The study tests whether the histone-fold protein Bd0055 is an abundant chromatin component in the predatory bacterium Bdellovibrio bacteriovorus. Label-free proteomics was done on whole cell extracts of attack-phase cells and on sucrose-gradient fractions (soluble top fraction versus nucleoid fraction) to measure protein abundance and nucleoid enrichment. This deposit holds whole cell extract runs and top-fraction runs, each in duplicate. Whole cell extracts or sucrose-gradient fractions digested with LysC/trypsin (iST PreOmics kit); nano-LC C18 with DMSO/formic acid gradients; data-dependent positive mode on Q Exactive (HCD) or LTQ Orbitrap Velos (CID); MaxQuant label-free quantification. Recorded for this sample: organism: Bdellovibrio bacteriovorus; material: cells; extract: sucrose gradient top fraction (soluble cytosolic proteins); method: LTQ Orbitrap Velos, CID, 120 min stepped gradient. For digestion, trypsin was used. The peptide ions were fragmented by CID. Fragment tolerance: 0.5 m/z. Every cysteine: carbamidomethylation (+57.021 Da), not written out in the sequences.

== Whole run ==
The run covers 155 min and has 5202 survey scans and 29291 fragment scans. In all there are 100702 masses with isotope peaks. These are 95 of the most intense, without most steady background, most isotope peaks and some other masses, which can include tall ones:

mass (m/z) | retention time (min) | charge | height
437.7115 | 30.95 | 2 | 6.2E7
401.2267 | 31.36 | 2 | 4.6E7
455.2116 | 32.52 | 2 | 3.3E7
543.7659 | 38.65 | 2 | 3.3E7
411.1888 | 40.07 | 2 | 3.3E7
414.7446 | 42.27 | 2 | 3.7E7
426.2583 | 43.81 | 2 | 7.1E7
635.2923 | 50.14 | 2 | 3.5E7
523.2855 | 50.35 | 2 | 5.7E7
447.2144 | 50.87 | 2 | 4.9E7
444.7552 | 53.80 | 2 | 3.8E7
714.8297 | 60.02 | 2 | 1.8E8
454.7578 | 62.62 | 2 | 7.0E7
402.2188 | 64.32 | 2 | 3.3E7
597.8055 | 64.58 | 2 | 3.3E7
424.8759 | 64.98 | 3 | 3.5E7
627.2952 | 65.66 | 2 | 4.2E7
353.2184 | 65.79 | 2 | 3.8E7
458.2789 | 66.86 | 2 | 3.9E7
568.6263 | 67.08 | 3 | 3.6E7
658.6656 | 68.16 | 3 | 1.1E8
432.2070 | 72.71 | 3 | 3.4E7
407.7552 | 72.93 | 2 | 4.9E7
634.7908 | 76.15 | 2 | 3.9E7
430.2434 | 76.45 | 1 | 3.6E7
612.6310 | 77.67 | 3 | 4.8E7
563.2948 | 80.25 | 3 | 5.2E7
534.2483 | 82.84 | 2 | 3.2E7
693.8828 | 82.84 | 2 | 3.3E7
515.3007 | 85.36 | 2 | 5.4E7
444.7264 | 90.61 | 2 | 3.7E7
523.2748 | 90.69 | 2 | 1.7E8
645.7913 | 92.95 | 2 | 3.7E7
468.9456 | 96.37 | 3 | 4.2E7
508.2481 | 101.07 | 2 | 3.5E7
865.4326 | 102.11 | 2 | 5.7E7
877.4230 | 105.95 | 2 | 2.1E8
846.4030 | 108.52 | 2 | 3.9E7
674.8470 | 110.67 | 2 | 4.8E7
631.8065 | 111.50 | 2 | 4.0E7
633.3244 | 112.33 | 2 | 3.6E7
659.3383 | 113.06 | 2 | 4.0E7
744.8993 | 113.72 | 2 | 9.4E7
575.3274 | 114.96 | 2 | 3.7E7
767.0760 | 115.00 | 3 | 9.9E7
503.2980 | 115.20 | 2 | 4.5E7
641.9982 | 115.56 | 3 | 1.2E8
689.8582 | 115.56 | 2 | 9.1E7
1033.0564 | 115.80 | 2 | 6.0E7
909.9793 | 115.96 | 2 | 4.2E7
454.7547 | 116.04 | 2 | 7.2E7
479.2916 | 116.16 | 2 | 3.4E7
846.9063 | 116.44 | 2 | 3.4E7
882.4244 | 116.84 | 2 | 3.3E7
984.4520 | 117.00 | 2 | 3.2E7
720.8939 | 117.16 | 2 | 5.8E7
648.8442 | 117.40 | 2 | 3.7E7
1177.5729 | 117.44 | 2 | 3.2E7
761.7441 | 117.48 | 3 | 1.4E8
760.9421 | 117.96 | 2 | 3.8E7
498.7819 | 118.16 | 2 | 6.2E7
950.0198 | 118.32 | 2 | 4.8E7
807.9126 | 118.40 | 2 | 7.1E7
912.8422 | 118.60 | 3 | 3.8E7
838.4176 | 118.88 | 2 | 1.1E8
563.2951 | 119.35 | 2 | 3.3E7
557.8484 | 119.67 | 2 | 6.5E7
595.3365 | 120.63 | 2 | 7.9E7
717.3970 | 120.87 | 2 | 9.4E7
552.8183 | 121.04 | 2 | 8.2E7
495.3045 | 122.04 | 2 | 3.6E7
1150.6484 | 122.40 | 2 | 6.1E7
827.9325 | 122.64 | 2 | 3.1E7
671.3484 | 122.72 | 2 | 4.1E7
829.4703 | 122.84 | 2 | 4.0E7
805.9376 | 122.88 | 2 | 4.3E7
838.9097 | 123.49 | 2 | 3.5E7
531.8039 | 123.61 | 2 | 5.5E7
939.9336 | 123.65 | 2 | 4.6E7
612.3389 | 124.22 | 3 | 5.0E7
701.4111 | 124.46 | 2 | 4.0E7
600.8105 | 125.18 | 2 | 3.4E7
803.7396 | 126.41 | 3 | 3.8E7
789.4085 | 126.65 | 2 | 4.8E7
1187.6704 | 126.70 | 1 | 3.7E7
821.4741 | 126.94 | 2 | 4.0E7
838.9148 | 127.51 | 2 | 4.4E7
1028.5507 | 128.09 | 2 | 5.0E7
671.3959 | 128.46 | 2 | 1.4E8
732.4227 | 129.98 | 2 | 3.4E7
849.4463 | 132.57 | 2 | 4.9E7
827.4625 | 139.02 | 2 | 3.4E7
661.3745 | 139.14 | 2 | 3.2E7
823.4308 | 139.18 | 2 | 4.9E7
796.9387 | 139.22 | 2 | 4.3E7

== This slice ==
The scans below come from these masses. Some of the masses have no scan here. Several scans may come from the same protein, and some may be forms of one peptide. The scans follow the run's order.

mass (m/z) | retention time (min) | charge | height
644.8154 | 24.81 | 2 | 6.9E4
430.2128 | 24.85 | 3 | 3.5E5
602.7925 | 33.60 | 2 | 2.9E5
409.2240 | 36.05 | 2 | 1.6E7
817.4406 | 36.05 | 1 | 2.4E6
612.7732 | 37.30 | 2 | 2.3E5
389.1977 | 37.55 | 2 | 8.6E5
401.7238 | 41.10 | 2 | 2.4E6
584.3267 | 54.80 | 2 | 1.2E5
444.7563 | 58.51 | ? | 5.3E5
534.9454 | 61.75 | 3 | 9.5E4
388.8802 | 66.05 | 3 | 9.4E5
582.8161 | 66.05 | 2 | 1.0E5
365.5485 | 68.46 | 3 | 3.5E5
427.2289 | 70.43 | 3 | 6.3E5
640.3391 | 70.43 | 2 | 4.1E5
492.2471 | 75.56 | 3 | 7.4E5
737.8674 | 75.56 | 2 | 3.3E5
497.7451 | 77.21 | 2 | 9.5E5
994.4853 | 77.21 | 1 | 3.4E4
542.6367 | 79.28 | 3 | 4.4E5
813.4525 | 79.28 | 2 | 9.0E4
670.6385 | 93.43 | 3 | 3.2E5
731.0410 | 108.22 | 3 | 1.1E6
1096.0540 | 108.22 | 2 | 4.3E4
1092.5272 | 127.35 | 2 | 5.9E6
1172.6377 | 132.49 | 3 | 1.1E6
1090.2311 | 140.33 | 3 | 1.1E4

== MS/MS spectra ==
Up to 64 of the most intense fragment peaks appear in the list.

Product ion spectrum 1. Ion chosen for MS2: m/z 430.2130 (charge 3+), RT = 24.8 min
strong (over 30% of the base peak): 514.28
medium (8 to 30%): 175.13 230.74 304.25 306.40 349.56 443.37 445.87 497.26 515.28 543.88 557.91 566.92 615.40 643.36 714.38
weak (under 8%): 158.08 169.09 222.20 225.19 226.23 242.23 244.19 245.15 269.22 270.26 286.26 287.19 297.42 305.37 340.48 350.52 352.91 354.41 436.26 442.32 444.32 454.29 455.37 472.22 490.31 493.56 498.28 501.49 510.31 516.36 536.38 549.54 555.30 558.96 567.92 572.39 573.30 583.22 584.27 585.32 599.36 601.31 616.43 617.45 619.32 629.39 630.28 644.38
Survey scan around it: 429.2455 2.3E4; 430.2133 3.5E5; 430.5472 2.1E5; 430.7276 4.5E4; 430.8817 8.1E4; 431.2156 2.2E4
Likeliest peptide: RIEDEGERER
Posterior probability: 0.99
Alternatives: nothing close
Protein: Ribonuclease G (cafA, Q6MGS1)
Annotation: y1 (175.13), y2 (304.25), y3^2 (230.74), y7^2 (445.87), y8^2 (510.31), y9^2 (566.92), b2 (270.26), b4 (514.28), b5 (643.36), y3-H2O (442.32), y3-NH3 (443.37), b4-NH3 (497.26), a2 (242.23), b9^2 or y9-H2O^2 (557.91), b4-NH3+i (498.28), b4+i (515.28), b5+i (644.38)

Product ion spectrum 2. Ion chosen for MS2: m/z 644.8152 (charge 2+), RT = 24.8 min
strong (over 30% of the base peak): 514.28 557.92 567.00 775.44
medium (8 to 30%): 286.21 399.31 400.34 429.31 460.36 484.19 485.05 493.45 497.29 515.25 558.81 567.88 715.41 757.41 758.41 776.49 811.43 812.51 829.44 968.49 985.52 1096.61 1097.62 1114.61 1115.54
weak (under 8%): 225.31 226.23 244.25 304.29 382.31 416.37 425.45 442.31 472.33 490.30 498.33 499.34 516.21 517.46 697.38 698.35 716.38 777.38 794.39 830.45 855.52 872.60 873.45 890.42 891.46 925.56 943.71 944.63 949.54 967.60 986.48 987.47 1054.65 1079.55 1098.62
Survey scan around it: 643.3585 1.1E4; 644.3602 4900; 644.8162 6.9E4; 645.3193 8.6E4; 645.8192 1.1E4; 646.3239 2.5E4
Same neutral mass as scan 1, in a different charge state and at about the same time. The peaks in common include scan 1's b4, y2 and y9^2.
Likeliest peptide: RIEDEGERER
Posterior probability: 0.99
Alternatives: nothing close
Protein: Ribonuclease G (cafA, Q6MGS1)
Annotation: y2 (304.29), y3 (460.36), y6 (775.44), y7 (890.42), y9^2 (567.00), b3 (399.31), b4 (514.28), b7 (829.44), b8 (985.52), b8^2 (493.45), b9 (1114.61), y2-H2O (286.21), y3-H2O (442.31), y6-H2O (757.41), b3-NH3 (382.31), b4-NH3 (497.29), b7-H2O (811.43), b8-H2O (967.60), b8-NH3 (968.49), b9-H2O (1096.61), b9-NH3 (1097.62), b9^2 or y9-H2O^2 (557.92), b4-NH3+i (498.33), b4+i (515.25), y6+i (776.49), b7+i (830.45), b8+i (986.48), b9-NH3+i (1098.62)

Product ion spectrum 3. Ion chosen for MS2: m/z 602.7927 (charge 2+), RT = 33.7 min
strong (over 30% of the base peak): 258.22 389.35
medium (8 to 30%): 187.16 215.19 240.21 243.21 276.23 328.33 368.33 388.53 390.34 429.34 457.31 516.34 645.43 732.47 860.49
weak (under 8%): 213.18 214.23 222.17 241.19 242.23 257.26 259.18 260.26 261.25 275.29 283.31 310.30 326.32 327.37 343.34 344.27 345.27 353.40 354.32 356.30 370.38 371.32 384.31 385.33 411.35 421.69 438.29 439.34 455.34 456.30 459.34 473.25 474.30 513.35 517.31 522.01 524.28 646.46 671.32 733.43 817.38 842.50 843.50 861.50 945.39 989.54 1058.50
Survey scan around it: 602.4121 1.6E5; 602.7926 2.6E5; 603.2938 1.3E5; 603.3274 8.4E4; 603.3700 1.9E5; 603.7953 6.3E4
Likeliest peptide: GSAEQSEGAQLK
Posterior probability: 0.99
Alternatives: nothing close
Protein: Putative outer membrane protein (Bd3059, Q6MIT9)
Annotation: y2 (260.26), y4 (459.34), y5 (516.34), y6 (645.43), y7 (732.47), y8 (860.49), y9 (989.54), b5 (473.25), b9 (817.38), b10 (945.39), b11 (1058.50), y2-H2O (242.23), y2-NH3 (243.21), y3-H2O (370.38), y3-NH3 (371.32), y8-H2O (842.50), y8-NH3 (843.50), b5-H2O (455.34), b5-NH3 (456.30), b7-H2O (671.32), y5+i (517.31), y6+i (646.46), y7+i (733.43), y8+i (861.50)

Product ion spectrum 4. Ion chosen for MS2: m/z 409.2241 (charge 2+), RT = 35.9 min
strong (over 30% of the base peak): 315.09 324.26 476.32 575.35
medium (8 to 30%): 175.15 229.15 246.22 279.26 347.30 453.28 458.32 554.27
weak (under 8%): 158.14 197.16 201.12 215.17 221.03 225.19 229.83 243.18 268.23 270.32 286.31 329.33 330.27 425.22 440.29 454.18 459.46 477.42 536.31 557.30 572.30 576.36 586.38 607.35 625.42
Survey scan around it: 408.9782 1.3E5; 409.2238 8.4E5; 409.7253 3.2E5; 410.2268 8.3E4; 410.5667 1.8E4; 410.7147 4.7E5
Likeliest peptide: EIVETAR
Posterior probability: 0.99
Alternatives: nothing close
Protein: Small ribosomal subunit protein uS10 (rpsJ, Q6MJ14)
Annotation: y1 (175.15), y2 (246.22), y3 (347.30), y4 (476.32), y5 (575.35), b2 (243.18), b5 (572.30), y2-NH3 (229.15), y3-NH3 (330.27), y4-H2O (458.32), y5-H2O (557.30), y5-H2O^2 (279.26), b2-H2O (225.19), b3-H2O (324.26), b4-H2O (453.28), b5-H2O (554.27), a2 (215.17), b4-H2O+i (454.18), y4-H2O+i (459.46), y4+i (477.42), y5+i (576.36)

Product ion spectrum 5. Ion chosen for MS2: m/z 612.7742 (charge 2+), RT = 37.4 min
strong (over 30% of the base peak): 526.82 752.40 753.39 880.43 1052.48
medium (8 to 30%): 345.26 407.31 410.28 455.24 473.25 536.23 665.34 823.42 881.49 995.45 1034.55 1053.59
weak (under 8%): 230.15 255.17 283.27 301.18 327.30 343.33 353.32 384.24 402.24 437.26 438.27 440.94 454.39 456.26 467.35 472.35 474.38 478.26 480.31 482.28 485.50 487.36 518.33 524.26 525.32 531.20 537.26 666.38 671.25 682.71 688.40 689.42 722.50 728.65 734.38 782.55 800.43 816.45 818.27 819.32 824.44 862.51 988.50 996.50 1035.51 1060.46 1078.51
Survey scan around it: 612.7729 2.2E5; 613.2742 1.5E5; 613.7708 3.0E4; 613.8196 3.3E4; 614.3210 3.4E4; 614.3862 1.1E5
Likeliest peptide: TAGDGASEEM[Oxidation]LK
Posterior probability: 0.99
Alternatives: nothing close
Protein: Ribonuclease G (cafA, Q6MGS1)
Annotation: y3 (407.31), y4 (536.23), y5 (665.34), y6 (752.40), y7 (823.42), y8 (880.43), y9 (995.45), y10 (1052.48), y10^2 (526.82), b3 (230.15), b4 (345.26), b5 (402.24), b6 (473.25), b9 (818.27), b11 (1078.51), y4-H2O (518.33), y6-H2O (734.38), y8-H2O (862.51), y10-H2O (1034.55), b4-H2O (327.30), b5-H2O (384.24), b6-H2O (455.24), b8-H2O (671.25), b9-H2O (800.43), b11-H2O (1060.46), b6-H2O+i (456.26), b6+i (474.38), y4+i (537.26), y5+i (666.38), y6+i (753.39), b9+i (819.32), y7+i (824.44), y8+i (881.49), y9+i (996.50), y10+i (1053.59)

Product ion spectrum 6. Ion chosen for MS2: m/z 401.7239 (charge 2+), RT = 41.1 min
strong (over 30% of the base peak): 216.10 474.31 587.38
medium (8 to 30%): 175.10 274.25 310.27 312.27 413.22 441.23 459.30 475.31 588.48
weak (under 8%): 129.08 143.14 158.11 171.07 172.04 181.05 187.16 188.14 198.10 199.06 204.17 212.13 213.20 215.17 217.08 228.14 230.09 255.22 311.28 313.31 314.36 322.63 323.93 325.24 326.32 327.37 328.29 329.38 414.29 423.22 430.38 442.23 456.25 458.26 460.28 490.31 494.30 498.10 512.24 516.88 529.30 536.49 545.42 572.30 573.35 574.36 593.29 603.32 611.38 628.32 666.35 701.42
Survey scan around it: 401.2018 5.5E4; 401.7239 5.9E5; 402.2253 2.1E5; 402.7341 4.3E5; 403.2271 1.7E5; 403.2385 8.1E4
Likeliest peptide: TNLEAVR
Posterior probability: 0.99
Alternatives: nothing close
Protein: Ribonuclease G (cafA, Q6MGS1)
Annotation: y1 (175.10), y2 (274.25), y4 (474.31), y5 (587.38), y6 (701.42), b2 (216.10), b4 (458.26), b5 (529.30), b6 (628.32), y3-NH3 (328.29), y4-H2O (456.25), b2-H2O (198.10), b2-NH3 (199.06), b3-NH3 (312.27), b4-NH3 (441.23), b5-NH3 (512.24), b6-NH3 (611.38), a2 (188.14), b4-NH3+i (442.23), y4+i (475.31), y5+i (588.48)

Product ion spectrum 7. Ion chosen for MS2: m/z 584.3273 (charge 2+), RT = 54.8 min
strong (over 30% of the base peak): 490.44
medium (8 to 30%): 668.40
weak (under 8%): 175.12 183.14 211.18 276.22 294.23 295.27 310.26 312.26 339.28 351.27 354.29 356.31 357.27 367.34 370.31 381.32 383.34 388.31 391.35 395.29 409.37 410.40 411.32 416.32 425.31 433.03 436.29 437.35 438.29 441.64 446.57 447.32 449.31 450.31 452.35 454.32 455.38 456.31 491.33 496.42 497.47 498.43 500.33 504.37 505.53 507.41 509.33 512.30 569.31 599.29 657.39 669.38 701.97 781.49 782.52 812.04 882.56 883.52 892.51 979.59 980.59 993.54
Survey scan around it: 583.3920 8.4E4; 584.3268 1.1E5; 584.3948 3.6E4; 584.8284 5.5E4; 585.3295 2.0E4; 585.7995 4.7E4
Likeliest peptide: TSPTLVGSIHR
Posterior probability: 0.99
Alternatives: nothing close
Protein: Ribonuclease G (cafA, Q6MGS1)
Annotation: y1 (175.12), y2 (312.26), y3 (425.31), y4 (512.30), y5 (569.31), y6 (668.40), y7 (781.49), y8 (882.56), y9 (979.59), y9^2 (490.44), b5 (500.33), b10 (993.54), y2-H2O (294.23), y6+i (669.38), y7+i (782.52), y8+i (883.52), y9+i (980.59)

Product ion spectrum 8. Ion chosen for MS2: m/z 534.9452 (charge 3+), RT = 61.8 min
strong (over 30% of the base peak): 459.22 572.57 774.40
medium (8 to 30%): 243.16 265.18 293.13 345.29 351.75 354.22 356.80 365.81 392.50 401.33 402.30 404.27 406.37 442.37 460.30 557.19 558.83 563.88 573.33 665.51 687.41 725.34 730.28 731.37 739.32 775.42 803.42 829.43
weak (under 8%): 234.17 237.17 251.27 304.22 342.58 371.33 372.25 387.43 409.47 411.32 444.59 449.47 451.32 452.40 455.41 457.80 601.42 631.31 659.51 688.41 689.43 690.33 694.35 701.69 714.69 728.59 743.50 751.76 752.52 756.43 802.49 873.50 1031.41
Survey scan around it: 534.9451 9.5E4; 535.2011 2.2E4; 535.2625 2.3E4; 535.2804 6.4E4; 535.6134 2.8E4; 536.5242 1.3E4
Likeliest peptide: KYHDSVVSDLGQVR
Posterior probability: 0.99
Alternatives: nothing close
Protein: Lipid-A-disaccharide synthase (lpxB, Q6MMX5)
Annotation: y3 (402.30), y4 (459.22), y6 (687.41), y7 (774.40), y8 (873.50), b5 (631.31), b6 (730.28), b6^2 (365.81), b7 (829.43), b9 (1031.41), b11^2 (601.42), b12^2 (665.51), y7-H2O (756.43), b3-H2O (411.32), b7-H2O^2 (406.37), b10-H2O^2 (563.88), a3 or b11^3 (401.33), b10^2 or y5 (572.57), y4+i (460.30), y6+i (688.41), b6+i (731.37), y7+i (775.42)

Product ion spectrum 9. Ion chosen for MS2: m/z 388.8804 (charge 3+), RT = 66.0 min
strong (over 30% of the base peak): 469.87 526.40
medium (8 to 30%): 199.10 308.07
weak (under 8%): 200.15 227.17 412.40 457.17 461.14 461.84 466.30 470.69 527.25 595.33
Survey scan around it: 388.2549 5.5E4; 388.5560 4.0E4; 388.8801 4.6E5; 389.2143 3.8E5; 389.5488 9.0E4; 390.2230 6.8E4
Likeliest peptide: LIDDLEYRK
Posterior probability: 0.99
Alternatives: nothing close
Protein: Lipid-A-disaccharide synthase (lpxB, Q6MMX5)
Annotation: y3 (466.30), y4 (595.33), y6^2 (412.40), y7^2 (469.87), y8^2 (526.40), b2 (227.17), b4 (457.17), a2 (199.10)

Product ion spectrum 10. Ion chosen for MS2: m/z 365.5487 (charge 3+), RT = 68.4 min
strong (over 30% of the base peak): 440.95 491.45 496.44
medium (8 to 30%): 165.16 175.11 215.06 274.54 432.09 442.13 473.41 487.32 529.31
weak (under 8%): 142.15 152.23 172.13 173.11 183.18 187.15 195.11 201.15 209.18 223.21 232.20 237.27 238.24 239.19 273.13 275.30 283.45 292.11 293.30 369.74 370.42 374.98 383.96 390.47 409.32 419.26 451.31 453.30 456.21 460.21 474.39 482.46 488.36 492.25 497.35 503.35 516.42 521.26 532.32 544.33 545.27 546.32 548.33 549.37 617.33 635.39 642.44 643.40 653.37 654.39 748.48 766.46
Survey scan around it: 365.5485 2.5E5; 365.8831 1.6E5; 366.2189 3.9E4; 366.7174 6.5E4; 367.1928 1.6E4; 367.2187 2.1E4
Likeliest peptide: LTTHLSLPGR
Posterior probability: 0.99
Alternatives: nothing close
Protein: Ribonuclease G (cafA, Q6MGS1)
Annotation: y1 (175.11), y2 (232.20), y3^2 (165.16), y5 (529.31), y6 (642.44), y8^2 (440.95), y9^2 (491.45), b2 (215.06), b4 (453.30), b6 (653.37), b7 (766.46), b5-H2O (548.33), b5-H2O^2 (274.54), b6-H2O (635.39), b7-H2O (748.48), a2 (187.15), b8^2 or y8-H2O^2 (432.09), b5-H2O+i (549.37), y6+i (643.40), b6+i (654.39)

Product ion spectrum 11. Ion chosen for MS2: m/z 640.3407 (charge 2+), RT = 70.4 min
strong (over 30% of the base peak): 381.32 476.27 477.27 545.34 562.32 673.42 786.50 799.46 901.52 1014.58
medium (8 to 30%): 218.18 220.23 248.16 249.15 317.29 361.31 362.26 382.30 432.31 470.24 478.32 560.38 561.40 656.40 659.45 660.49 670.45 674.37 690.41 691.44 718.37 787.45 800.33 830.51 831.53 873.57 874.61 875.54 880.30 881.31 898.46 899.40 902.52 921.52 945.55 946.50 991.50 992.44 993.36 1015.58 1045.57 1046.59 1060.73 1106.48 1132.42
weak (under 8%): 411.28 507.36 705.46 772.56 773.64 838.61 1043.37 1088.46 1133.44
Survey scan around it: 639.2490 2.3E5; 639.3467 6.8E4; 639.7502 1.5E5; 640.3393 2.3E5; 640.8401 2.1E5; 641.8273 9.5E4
Likeliest peptide: QHLDIQLDAAR
Posterior probability: 0.99
Alternatives: nothing close
Protein: Lipid-A-disaccharide synthase (lpxB, Q6MMX5)
Annotation: y3 (317.29), y4 (432.31), y5 (545.34), y6 (673.42), y7 (786.50), y8 (901.52), y9 (1014.58), y6-NH3 (656.40), b2-H2O (248.16), b2-NH3 (249.15), b3-H2O (361.31), b3-NH3 (362.26), b4-H2O (476.27), b4-NH3 (477.27), b6-NH3 (718.37), b7-H2O (830.51), b7-NH3 (831.53), b8-H2O (945.55), b10-NH3 (1088.46), b4-NH3+i (478.32), y6+i (674.37), y7+i (787.45), y8+i (902.52), y9+i (1015.58)

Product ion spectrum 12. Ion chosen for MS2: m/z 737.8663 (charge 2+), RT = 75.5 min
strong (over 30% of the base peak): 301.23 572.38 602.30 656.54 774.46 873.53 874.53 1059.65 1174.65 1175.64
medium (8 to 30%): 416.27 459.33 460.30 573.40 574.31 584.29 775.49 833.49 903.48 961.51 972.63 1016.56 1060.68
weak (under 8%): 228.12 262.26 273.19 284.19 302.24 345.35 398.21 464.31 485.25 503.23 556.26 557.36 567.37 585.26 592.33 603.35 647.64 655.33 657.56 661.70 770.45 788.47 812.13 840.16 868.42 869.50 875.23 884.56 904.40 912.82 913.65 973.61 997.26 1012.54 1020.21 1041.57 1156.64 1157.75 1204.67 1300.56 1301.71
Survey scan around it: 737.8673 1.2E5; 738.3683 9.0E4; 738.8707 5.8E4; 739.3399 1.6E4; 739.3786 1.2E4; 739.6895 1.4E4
Against scan 8, the neutral mass is about 128.10 Da lighter. Shared peaks include that scan's y4, y7 and y8. Shifted by that mass: scan 8's b5 to 503.23 (b4 here), b6 to 602.30 (b5 here), b9 to 903.48 (b8 here).
Likeliest peptide: YHDSVVSDLGQVR
Posterior probability: 0.99
Alternatives: nothing close
Protein: Lipid-A-disaccharide synthase (lpxB, Q6MMX5)
Annotation: y4 (459.33), y5 (572.38), y7 (774.46), y8 (873.53), y9 (972.63), y10 (1059.65), y11 (1174.65), y12^2 (656.54), b2 (301.23), b3 (416.27), b4 (503.23), b5 (602.30), b7 (788.47), b8 (903.48), b9 (1016.56), b12 (1300.56), y10-H2O (1041.57), y11-H2O (1156.64), b2-NH3 (284.19), b3-H2O (398.21), b4-H2O (485.25), b5-H2O (584.29), b7-H2O (770.45), a2 (273.19), y5+i (573.40), b5+i (603.35), y7+i (775.49), y8+i (874.53), b8+i (904.40), y9+i (973.61), y10+i (1060.68), y11-H2O+i (1157.75), y11+i (1175.64)

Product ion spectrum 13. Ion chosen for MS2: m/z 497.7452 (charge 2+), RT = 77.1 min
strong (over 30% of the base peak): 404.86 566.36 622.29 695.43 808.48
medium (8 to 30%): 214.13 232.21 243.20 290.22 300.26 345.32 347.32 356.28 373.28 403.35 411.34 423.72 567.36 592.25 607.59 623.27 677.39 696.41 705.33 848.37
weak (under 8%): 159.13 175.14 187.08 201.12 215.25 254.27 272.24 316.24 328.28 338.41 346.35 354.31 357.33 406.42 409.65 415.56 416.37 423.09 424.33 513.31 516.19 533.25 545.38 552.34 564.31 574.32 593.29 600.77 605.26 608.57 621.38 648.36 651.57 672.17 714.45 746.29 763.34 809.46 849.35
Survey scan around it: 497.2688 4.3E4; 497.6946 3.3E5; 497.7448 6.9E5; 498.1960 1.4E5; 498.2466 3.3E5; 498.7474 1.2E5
Likeliest peptide: ADIEYLDR
Posterior probability: 0.99
Alternatives: nothing close
Protein: Ribonuclease G (cafA, Q6MGS1)
Annotation: y1 (175.14), y2 (290.22), y3 (403.35), y4 (566.36), y5 (695.43), y6 (808.48), y6^2 (404.86), b2 (187.08), b3 (300.26), b5 (592.25), b6 (705.33), b4-H2O (411.34), b5-H2O (574.32), a2 (159.13), a5 (564.31), y5-H2O or a6 (677.39), y4+i (567.36), b5+i (593.29), y5+i (696.41), y6+i (809.46)

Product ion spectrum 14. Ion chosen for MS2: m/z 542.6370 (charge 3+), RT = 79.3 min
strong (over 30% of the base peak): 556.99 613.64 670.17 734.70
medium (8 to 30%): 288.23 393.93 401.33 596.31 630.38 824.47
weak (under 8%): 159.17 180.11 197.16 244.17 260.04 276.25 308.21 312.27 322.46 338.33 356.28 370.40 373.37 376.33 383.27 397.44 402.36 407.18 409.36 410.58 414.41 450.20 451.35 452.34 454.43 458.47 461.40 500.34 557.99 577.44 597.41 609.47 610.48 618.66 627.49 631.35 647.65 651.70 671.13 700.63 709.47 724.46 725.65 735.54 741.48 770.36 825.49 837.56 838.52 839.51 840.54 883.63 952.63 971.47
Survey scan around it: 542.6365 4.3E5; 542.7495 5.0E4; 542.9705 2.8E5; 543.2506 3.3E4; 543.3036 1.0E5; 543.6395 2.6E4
Likeliest peptide: SAEILINVRPQETR
Posterior probability: 0.99
Alternatives: nothing close
Protein: Ribonuclease G (cafA, Q6MGS1)
Annotation: y2 (276.25), y5 (630.38), y6^2 (393.93), y9^2 (556.99), y10^2 (613.64), y11^2 (670.17), y12^2 (734.70), b3 (288.23), b4 (401.33), b6 (627.49), b7 (741.48), y12-H2O^2 (725.65), b4-H2O (383.27), b7-NH3 (724.46), b4+i (402.36), y5+i (631.35)

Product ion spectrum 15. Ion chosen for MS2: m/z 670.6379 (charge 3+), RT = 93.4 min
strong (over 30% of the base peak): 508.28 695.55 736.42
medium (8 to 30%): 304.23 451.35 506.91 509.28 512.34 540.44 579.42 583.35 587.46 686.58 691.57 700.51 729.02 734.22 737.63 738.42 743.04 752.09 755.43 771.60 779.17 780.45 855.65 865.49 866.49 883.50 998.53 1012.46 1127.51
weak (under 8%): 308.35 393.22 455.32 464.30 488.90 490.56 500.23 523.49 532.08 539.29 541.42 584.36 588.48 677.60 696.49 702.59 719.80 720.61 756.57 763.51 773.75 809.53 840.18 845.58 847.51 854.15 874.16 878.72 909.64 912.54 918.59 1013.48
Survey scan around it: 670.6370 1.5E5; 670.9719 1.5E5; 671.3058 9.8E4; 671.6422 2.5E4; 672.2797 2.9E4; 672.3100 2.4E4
Likeliest peptide: VHAFGVGSQDM[Oxidation]EDIGFER
Posterior probability: 0.99
Alternatives: nothing close
Protein: Lipid-A-disaccharide synthase (lpxB, Q6MMX5)
Annotation: y2 (304.23), y3 (451.35), y4 (508.28), y6 (736.42), y7 (865.49), y8 (1012.46), y8^2 (506.91), y9 (1127.51), y12^2 (700.51), b3 (308.35), b4 (455.32), b5 (512.34), b8 (755.43), b9 (883.50), b10 (998.53), b13^2 (695.55), b14^2 (752.09), b15^2 (780.45), b16^2 (854.15), b17^2 (918.59), y7-H2O (847.51), y12-H2O^2 (691.57), b13-H2O^2 (686.58), b14-H2O^2 (743.04), b15-H2O^2 (771.60), a6 (583.35), y4+i (509.28), b8+i (756.57), y7+i (866.49), y8+i (1013.48)

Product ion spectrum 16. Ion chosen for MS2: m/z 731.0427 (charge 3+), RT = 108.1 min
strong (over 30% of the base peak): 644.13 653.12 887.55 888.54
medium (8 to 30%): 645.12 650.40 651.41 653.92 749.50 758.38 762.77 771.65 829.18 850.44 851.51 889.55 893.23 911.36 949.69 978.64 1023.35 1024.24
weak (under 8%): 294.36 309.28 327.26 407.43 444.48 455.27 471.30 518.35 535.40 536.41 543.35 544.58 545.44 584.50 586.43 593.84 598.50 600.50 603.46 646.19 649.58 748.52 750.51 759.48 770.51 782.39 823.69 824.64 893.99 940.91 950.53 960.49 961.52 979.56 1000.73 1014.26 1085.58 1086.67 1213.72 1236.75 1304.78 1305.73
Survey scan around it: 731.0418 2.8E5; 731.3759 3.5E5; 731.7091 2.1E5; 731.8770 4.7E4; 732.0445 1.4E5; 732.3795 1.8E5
Likeliest peptide: RM[Oxidation]LDILEPTQQTVDQLM[Oxidation]K
Posterior probability: 0.99
Alternatives: nothing close
Protein: Small ribosomal subunit protein uS10 (rpsJ, Q6MJ14)
Annotation: y2 (294.36), y3 (407.43), y4 (535.40), y5 (650.40), y6 (749.50), y7 (850.44), y8 (978.64), y11 (1304.78), y11^2 (653.12), b6 (758.38), b7 (887.55), b7^2 (444.48), b9 (1085.58), b9^2 (543.35), b10 (1213.72), b13^2 (771.65), b14^2 (829.18), b15^2 (893.23), b16^2 (949.69), b17^2 (1023.35), y4-NH3 (518.35), y8-H2O (960.49), y11-H2O^2 (644.13), b13-H2O^2 (762.77), y5+i (651.41), y6+i (750.51), b6+i (759.48), y7+i (851.51), b7+i (888.54), y8+i (979.56), b9+i (1086.67), y11+i (1305.73)

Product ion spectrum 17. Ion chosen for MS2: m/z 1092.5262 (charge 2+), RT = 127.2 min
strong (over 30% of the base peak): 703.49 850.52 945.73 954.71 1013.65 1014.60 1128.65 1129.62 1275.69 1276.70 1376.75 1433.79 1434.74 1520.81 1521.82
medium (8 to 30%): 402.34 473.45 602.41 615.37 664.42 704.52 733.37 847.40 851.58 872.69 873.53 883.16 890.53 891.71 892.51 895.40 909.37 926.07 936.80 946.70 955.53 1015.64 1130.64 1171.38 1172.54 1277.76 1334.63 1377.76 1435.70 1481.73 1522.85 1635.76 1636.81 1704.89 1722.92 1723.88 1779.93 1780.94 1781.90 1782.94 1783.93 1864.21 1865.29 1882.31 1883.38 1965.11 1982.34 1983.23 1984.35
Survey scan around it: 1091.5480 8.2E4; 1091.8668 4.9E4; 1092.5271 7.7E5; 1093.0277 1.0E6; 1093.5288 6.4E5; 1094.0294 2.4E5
Likeliest peptide: no peptide assigned

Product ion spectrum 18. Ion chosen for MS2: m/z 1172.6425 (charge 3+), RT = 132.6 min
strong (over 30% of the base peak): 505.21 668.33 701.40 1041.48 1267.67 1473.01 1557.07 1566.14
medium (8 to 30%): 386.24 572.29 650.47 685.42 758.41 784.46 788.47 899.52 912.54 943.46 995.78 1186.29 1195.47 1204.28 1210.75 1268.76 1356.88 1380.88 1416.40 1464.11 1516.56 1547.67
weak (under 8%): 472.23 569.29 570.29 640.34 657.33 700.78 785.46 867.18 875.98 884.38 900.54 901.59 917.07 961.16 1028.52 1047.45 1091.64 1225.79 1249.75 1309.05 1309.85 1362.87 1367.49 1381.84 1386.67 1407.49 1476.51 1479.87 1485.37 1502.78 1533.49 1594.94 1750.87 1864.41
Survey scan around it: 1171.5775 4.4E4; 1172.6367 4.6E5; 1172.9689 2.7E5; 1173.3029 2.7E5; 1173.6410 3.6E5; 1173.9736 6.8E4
Likeliest peptide: unknown

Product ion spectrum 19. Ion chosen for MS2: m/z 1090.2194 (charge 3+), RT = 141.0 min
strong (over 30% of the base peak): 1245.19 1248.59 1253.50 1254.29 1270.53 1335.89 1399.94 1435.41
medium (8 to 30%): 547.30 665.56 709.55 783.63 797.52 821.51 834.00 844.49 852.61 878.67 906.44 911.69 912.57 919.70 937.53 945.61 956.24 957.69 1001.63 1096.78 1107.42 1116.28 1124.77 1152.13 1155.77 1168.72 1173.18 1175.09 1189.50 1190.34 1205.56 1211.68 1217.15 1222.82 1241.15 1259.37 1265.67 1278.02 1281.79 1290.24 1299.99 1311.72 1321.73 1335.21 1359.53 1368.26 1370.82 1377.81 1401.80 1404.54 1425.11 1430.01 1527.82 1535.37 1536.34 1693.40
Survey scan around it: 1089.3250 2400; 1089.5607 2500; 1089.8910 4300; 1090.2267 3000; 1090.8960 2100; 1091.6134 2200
Likeliest peptide: unidentified

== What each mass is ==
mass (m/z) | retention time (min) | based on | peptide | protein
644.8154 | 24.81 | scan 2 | RIEDEGERER | cafA
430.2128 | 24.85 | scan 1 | RIEDEGERER | cafA
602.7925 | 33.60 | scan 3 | GSAEQSEGAQLK | Putative outer membrane protein (Q6MIT9)
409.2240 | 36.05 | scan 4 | EIVETAR | rpsJ
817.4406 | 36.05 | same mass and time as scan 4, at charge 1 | EIVETAR | rpsJ
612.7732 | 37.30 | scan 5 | TAGDGASEEM[Oxidation]LK | cafA
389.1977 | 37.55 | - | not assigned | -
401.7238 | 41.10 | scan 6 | TNLEAVR | cafA
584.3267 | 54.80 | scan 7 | TSPTLVGSIHR | cafA
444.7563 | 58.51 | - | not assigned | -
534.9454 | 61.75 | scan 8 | KYHDSVVSDLGQVR | lpxB
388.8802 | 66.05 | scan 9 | LIDDLEYRK | lpxB
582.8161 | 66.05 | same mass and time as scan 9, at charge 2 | LIDDLEYRK | lpxB
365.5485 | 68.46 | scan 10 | LTTHLSLPGR | cafA
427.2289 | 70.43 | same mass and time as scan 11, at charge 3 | QHLDIQLDAAR | lpxB
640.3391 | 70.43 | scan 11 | QHLDIQLDAAR | lpxB
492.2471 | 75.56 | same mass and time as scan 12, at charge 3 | YHDSVVSDLGQVR | lpxB
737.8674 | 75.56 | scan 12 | YHDSVVSDLGQVR | lpxB
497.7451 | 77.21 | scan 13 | ADIEYLDR | cafA
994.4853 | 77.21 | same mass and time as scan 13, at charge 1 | ADIEYLDR | cafA
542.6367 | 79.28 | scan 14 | SAEILINVRPQETR | cafA
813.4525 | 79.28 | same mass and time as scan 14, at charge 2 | SAEILINVRPQETR | cafA
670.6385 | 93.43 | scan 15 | VHAFGVGSQDM[Oxidation]EDIGFER | lpxB
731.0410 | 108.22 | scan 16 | RM[Oxidation]LDILEPTQQTVDQLM[Oxidation]K | rpsJ
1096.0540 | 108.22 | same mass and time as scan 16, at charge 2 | RM[Oxidation]LDILEPTQQTVDQLM[Oxidation]K | rpsJ
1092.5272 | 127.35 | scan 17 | not assigned | -
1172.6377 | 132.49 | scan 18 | not assigned | -
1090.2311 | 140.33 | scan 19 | not assigned | -

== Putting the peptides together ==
- Scans 1, 2, 5, 6, 7, 10, 13 and 14: 7 peptides of Ribonuclease G (cafA, Q6MGS1). These scans cover residues 2-15, 33-43, 134-143, 159-168, 186-205 and 337-343 of its 505 residues.
- Scans 4 and 16: 2 peptides of Small ribosomal subunit protein uS10 (rpsJ, Q6MJ14). These scans cover residues 24-30 and 72-89 of its 105 residues.
- Scans 8, 9, 11, 12 and 15: 5 peptides of Lipid-A-disaccharide synthase (lpxB, Q6MMX5). These scans cover residues 31-48, 171-179, 207-217 and 348-361 of its 382 residues.